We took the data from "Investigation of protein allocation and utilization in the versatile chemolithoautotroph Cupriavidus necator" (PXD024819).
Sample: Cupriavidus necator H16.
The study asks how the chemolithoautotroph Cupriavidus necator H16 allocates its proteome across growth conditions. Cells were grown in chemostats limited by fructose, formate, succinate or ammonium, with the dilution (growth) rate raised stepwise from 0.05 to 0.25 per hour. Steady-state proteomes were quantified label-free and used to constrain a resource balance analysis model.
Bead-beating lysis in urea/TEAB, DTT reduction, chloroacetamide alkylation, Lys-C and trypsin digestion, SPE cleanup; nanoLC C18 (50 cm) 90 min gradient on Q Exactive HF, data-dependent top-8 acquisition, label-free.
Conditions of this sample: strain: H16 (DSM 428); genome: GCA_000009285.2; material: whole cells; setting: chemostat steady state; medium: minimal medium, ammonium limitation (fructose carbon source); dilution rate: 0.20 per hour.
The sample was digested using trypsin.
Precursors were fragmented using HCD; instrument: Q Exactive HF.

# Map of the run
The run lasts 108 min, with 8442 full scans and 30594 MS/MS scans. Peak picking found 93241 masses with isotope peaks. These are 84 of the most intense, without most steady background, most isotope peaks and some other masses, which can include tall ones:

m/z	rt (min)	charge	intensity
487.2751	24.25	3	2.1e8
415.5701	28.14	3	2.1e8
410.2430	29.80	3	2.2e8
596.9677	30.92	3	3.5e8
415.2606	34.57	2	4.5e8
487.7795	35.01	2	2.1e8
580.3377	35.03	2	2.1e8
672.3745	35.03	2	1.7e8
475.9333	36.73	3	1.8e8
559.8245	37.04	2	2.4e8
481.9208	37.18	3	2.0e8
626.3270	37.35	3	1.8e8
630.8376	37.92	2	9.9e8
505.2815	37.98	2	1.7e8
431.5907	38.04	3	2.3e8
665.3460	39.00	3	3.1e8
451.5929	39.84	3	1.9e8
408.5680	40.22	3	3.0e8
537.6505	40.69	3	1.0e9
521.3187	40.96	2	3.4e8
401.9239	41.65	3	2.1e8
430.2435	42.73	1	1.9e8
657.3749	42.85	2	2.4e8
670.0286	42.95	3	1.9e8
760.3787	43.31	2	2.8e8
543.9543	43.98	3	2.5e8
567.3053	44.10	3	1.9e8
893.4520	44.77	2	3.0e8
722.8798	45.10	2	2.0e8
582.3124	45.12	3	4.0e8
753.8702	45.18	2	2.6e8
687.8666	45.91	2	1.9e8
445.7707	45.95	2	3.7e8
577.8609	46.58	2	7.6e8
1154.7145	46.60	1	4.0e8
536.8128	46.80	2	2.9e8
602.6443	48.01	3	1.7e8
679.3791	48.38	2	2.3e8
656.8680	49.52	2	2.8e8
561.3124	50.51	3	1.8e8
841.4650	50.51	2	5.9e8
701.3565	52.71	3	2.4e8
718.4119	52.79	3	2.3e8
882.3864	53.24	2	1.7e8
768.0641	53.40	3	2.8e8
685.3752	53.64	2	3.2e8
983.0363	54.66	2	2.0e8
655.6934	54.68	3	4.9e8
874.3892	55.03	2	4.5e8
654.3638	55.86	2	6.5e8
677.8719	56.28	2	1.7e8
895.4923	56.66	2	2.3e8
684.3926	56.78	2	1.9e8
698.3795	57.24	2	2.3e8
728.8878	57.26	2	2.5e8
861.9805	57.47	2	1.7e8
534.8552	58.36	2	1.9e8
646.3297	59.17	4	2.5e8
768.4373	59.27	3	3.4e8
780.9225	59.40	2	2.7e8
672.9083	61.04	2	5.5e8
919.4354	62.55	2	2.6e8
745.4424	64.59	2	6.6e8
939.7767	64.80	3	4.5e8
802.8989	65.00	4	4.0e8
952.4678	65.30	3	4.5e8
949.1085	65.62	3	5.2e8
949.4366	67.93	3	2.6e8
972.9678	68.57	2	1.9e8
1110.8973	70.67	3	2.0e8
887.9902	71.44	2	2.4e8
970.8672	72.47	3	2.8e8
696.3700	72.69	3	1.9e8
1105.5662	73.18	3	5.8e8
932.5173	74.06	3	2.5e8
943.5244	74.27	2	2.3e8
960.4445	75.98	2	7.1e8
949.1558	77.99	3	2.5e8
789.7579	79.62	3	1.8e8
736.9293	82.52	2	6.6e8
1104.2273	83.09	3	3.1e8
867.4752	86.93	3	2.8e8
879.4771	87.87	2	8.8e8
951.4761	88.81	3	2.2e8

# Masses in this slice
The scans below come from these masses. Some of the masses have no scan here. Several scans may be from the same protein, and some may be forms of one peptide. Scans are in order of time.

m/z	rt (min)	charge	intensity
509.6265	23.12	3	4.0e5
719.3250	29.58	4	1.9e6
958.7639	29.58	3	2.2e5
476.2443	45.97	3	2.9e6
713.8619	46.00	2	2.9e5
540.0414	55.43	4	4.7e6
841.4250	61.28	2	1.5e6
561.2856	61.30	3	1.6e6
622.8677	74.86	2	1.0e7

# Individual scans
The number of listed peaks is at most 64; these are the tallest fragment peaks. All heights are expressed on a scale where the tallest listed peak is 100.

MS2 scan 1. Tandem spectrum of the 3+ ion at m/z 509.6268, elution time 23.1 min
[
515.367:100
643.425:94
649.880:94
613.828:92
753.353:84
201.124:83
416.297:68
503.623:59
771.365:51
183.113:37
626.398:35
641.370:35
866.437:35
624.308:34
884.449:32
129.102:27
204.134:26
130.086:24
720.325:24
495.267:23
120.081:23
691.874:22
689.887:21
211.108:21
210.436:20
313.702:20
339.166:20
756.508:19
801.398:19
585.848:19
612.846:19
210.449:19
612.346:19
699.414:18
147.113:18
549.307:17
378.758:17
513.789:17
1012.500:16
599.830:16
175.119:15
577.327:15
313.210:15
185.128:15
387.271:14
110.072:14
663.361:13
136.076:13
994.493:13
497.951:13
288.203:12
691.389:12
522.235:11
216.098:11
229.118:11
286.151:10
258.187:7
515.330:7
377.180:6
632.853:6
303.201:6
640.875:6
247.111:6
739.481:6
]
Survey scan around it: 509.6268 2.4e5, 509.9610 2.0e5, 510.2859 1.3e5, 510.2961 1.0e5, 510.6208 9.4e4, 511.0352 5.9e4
Fragment assignments: y1-H2O (129.10), y1-NH3 (130.09), y1 (147.11), a2 (201.12), b2-H2O (211.11), b2 (229.12), y4++ (258.19), internal RE (286.15), y5-NH3++ (313.70), b3-H2O (339.17), b6-H2O++ (377.18), y6++ (378.76), y3 (416.30), b4-H2O (495.27), p-H2O+++ (503.62), y4 (515.37), y9++ (585.85), b5-H2O (624.31), y5-NH3 (626.40), y10-H2O++ (640.88), y10-NH3++ (641.37), y5 (643.43), y10++ (649.88), y11++ (699.41), y6-NH3 (739.48), b6-H2O (753.35), y6 (756.51), b6 (771.37), b7-H2O (866.44), b7 (884.45), b8-H2O (994.49), b8 (1012.50)
Plausible peptides:
* EVQREELQVLRK (0.99)
Source protein: Membrane protein involved in colicin uptake (H16_A1430, Q0KBQ6)

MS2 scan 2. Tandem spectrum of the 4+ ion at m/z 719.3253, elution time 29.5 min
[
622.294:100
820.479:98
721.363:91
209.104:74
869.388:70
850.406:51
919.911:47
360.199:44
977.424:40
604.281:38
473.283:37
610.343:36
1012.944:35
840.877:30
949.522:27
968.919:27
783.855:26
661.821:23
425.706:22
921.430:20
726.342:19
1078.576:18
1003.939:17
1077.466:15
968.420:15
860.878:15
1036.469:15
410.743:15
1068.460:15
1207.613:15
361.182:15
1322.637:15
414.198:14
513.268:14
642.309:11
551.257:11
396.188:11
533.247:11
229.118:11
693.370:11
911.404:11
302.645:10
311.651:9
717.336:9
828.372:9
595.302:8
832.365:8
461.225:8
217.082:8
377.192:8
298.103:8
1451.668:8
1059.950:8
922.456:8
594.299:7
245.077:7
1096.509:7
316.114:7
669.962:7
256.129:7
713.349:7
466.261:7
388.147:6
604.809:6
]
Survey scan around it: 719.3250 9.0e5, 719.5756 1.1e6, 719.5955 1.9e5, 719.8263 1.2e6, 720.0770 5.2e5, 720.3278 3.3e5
Fragment assignments: b2 (209.10), internal DT (217.08), internal VE (229.12), internal DE (245.08), internal PAS (256.13), internal EAD-H2O (298.10), b7-H2O++ (302.65), b7++ (311.65), internal EAD (316.11), y3 (360.20), b8++ (361.18), b4 (377.19), internal DTGN (388.15), y7++ (410.74), internal PASSA (414.20), b9++ (425.71), b10++ (461.23), y8-H2O++ (466.26), y4 (473.28), internal PASSAV (513.27), b6-H2O (533.25), b6 (551.26), a7 (594.30), y10-H2O++ (595.30), b7-H2O (604.28), y5 (610.34), b7 (622.29), y11++ (661.82), a8 (693.37), y12-H2O++ (717.34), b8 (721.36), y12++ (726.34), y13++ (783.86), y7 (820.48), y14-NH3++ (832.37), y14++ (840.88), b9 (850.41), y15-NH3++ (860.88), y15++ (869.39), y16-NH3++ (911.40), y16++ (919.91), y8 (949.52), y17-H2O++ (968.42), y17-NH3++ (968.92), y17++ (977.42), y18-H2O++ (1003.94), y18++ (1012.94), b11 (1036.47), y19-H2O++ (1068.46), y19++ (1077.47), y10 (1207.61), y11 (1322.64), y12 (1451.67)
Plausible peptides:
* AHPASSAVEADTGNDEDEEEPLHLGQR (0.99)
Source protein: DUF1840 domain-containing protein (H16_A0158, Q0KFB1)

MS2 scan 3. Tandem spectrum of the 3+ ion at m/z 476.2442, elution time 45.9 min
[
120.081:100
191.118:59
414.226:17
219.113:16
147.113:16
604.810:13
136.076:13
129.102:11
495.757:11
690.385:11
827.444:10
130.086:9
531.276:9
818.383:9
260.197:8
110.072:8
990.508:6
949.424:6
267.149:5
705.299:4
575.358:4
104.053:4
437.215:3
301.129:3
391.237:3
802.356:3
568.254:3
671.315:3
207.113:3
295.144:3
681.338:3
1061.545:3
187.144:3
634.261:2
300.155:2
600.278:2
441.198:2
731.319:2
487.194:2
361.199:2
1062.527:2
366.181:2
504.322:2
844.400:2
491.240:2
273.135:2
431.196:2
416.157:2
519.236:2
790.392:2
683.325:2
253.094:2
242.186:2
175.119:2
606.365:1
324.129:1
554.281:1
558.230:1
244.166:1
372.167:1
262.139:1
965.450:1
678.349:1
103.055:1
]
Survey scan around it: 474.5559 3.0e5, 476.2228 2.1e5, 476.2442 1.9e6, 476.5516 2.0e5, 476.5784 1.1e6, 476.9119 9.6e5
Fragment assignments: imm. M (104.05), imm. H (110.07), imm. F (120.08), y1-H2O (129.10), y1-NH3 (130.09), imm. Y (136.08), y1 (147.11), a2 (191.12), b2 (219.11), y2-H2O (242.19), internal HD (253.09), y2 (260.20), internal FF-CO (267.15), internal YH-CO (273.14), internal FF (295.14), internal DAL (300.16), internal YH (301.13), internal HDA (324.13), b3 (366.18), internal AYH (372.17), y3 (391.24), y7++ (414.23), internal YHD (416.16), internal DALM (431.20), b4 (437.22), internal AYHD (487.19), y8++ (495.76), y4 (504.32), internal FAYH (519.24), y9++ (531.28), y5 (575.36), b5 (600.28), y10++ (604.81), y11++ (678.35), y6 (690.39), y7 (827.44), y8 (990.51), y9 (1061.55)
Plausible peptides:
* AFFAYHDALMLK (0.99)
Source protein: Alkylhydroperoxidase (H16_A0906, Q0KD69)

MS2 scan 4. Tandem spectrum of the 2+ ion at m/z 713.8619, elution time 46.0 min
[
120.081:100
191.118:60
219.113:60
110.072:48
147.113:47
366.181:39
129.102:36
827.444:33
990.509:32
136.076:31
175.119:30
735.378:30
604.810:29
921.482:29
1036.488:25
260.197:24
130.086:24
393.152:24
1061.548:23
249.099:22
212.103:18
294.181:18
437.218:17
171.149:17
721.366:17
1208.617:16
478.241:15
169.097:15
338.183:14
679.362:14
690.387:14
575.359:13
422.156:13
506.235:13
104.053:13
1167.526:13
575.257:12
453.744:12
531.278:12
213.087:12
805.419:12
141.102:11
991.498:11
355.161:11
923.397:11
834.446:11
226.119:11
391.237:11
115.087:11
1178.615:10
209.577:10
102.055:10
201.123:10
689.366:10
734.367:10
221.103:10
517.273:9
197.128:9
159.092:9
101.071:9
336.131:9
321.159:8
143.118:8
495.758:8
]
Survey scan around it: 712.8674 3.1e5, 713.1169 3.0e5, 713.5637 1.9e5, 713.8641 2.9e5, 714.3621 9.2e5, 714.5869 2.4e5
Same neutral mass as scan 3, at another charge and at about the same time. Recurring here: scan 3's y5, y6, y7, y8, y8++, y9, y9++ and y10++.
Fragment assignments: imm. M (104.05), imm. H (110.07), imm. F (120.08), y1-H2O (129.10), y1-NH3 (130.09), imm. Y (136.08), y1 (147.11), a2 (191.12), b2 (219.11), y2 (260.20), a3 (338.18), b3 (366.18), y3 (391.24), b4 (437.22), y8++ (495.76), y9++ (531.28), y5 (575.36), y10++ (604.81), y6 (690.39), y7 (827.44), b8 (923.40), y8 (990.51), b9 (1036.49), y9 (1061.55), b10 (1167.53), y10 (1208.62)
Plausible peptides:
* AFFAYHDALMLK (0.99)
Source protein: Alkylhydroperoxidase (H16_A0906, Q0KD69)

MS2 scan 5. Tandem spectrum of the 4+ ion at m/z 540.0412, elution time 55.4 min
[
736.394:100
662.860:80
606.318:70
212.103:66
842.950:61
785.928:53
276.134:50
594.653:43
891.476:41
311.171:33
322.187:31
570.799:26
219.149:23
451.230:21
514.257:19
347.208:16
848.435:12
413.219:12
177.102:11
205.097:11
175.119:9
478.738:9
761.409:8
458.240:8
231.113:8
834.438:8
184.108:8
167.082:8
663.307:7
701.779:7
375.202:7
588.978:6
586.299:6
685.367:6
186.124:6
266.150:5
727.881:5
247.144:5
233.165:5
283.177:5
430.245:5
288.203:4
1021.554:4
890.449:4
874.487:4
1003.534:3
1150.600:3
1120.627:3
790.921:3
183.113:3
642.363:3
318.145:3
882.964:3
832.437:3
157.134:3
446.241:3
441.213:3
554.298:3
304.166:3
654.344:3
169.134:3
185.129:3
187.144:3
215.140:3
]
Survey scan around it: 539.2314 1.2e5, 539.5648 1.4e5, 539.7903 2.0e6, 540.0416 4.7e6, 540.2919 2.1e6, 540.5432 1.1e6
Fragment assignments: internal LA-CO (157.13), y1 (175.12), internal GF-CO (177.10), internal PN-CO (184.11), internal LA (185.13), internal GF (205.10), internal PN (212.10), internal FV-CO (219.15), internal FV (247.14), b3 (276.13), internal GFV (304.17), internal VPN (311.17), y2 (322.19), a4 (347.21), b4 (375.20), y3 (451.23), internal FVPN (458.24), y7++ (478.74), y8++ (514.26), y9++ (570.80), b6 (586.30), y15+++ (594.65), y10++ (606.32), internal PNVFLA (642.36), y11-NH3++ (654.34), y11++ (662.86), y5 (663.31), b7 (685.37), y12-NH3++ (727.88), y12++ (736.39), y13++ (785.93), b8 (832.44), y14-NH3++ (834.44), y14++ (842.95), y15-NH3++ (882.96), y15++ (891.48)
Plausible peptides:
* AGFVPNVFLALAHRPDEFR picked at isotope +1 (0.99)
Source protein: Alkylhydroperoxidase (H16_A0906, Q0KD69)

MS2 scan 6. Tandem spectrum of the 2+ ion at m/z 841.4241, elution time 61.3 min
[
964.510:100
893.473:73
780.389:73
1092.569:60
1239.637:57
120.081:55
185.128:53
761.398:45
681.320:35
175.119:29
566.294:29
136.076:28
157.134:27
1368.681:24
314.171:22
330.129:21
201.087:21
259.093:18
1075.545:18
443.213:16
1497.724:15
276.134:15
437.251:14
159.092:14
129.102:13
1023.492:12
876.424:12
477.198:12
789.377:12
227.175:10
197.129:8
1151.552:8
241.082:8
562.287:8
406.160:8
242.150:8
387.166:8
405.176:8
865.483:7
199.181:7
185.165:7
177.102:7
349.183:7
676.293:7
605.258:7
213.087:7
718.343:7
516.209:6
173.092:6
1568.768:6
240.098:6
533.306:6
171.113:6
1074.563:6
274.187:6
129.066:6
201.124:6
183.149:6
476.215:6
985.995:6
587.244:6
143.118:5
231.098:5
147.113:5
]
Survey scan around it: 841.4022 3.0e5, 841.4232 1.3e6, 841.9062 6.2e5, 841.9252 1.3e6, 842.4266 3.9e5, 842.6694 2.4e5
Fragment assignments: imm. F (120.08), imm. Y (136.08), a2 (157.13), internal AE-CO (173.09), y1 (175.12), b2 (185.13), internal AE (201.09), internal EE-CO (231.10), internal EE-H2O (241.08), internal EE (259.09), y2 (274.19), internal FQ (276.13), b3 (314.17), internal AEE (330.13), internal EFQ-H2O (387.17), internal EFQ (405.18), internal EEF (406.16), y3 (437.25), b4 (443.21), internal EFQA (476.22), internal AEEF (477.20), y4 (566.29), y5 (681.32), b6 (718.34), y6 (780.39), b7 (789.38), y7 (893.47), y8 (964.51), y9-H2O (1074.56), y9-NH3 (1075.55), y9 (1092.57), y10 (1239.64), y11 (1368.68), y12 (1497.72), y13 (1568.77)
Plausible peptides:
* IAEEFQAIVDEYVR (0.99)
Source protein: 4-hydroxy-3-methylbut-2-en-1-yl diphosphate synthase (flavodoxin) (ispG, Q0K962)

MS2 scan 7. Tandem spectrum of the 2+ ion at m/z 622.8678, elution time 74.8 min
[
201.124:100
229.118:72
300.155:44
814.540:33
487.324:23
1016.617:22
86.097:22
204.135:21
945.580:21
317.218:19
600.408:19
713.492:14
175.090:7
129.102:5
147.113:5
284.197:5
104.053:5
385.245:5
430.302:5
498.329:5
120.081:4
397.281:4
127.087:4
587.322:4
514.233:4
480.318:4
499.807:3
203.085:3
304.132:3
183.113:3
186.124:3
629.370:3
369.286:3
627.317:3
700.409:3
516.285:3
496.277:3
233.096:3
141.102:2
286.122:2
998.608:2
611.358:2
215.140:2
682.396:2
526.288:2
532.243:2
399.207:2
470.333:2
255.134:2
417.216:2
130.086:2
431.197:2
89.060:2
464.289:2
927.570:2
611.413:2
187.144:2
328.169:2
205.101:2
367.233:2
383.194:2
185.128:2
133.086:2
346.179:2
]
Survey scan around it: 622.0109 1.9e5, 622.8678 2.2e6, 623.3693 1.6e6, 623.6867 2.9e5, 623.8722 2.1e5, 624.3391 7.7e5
Fragment assignments: imm. L/I (86.10), imm. M (104.05), y1-H2O (129.10), y1-NH3 (130.09), y1 (147.11), internal AM-CO (175.09), internal LA (185.13), y2-H2O (186.12), internal TL-CO (187.14), a2 (201.12), internal AM (203.09), y2 (204.14), internal MT-CO (205.10), internal TL (215.14), b2 (229.12), internal MT (233.10), internal LLG (284.20), internal AMT-H2O (286.12), b3 (300.16), internal AMT (304.13), y3 (317.22), internal MTL-H2O (328.17), internal MTL (346.18), internal TLLG (385.25), internal LLGI (397.28), internal LAMT (417.22), y4 (430.30), b4 (431.20), y9-H2O++ (464.29), y5 (487.32), y10-H2O++ (499.81), b5-H2O (514.23), b5 (532.24), y6 (600.41), b6-H2O (627.32), y7 (713.49), y8 (814.54), y9-H2O (927.57), y9 (945.58), y10-H2O (998.61), y10 (1016.62)
Plausible peptides:
* DLAMTLLGIIGK (0.99)
Source protein: DUF1840 domain-containing protein (H16_A0158, Q0KFB1)

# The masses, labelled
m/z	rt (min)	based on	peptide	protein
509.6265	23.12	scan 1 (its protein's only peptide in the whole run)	EVQREELQVLRK	Membrane protein involved in colicin uptake (Q0KBQ6) (rests on one peptide)
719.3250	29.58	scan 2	AHPASSAVEADTGNDEDEEEPLHLGQR	DUF1840 domain-containing protein (Q0KFB1)
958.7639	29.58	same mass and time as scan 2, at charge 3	AHPASSAVEADTGNDEDEEEPLHLGQR	DUF1840 domain-containing protein (Q0KFB1)
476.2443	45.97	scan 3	AFFAYHDALMLK	Alkylhydroperoxidase (Q0KD69)
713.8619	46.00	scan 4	AFFAYHDALMLK	Alkylhydroperoxidase (Q0KD69)
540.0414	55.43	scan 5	AGFVPNVFLALAHRPDEFR picked at isotope +1	Alkylhydroperoxidase (Q0KD69)
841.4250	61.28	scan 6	IAEEFQAIVDEYVR	ispG
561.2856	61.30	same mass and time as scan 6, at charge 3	IAEEFQAIVDEYVR	ispG
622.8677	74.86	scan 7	DLAMTLLGIIGK	DUF1840 domain-containing protein (Q0KFB1)

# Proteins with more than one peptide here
- Scans 2 and 7: 2 peptides of DUF1840 domain-containing protein (H16_A0158, Q0KFB1). These scans cover residues 18-29 and 58-84 of its 106 residues.
- Scans 3, 4 and 5: 2 peptides of Alkylhydroperoxidase (H16_A0906, Q0KD69). These scans cover residues 34-64 of its 196 residues.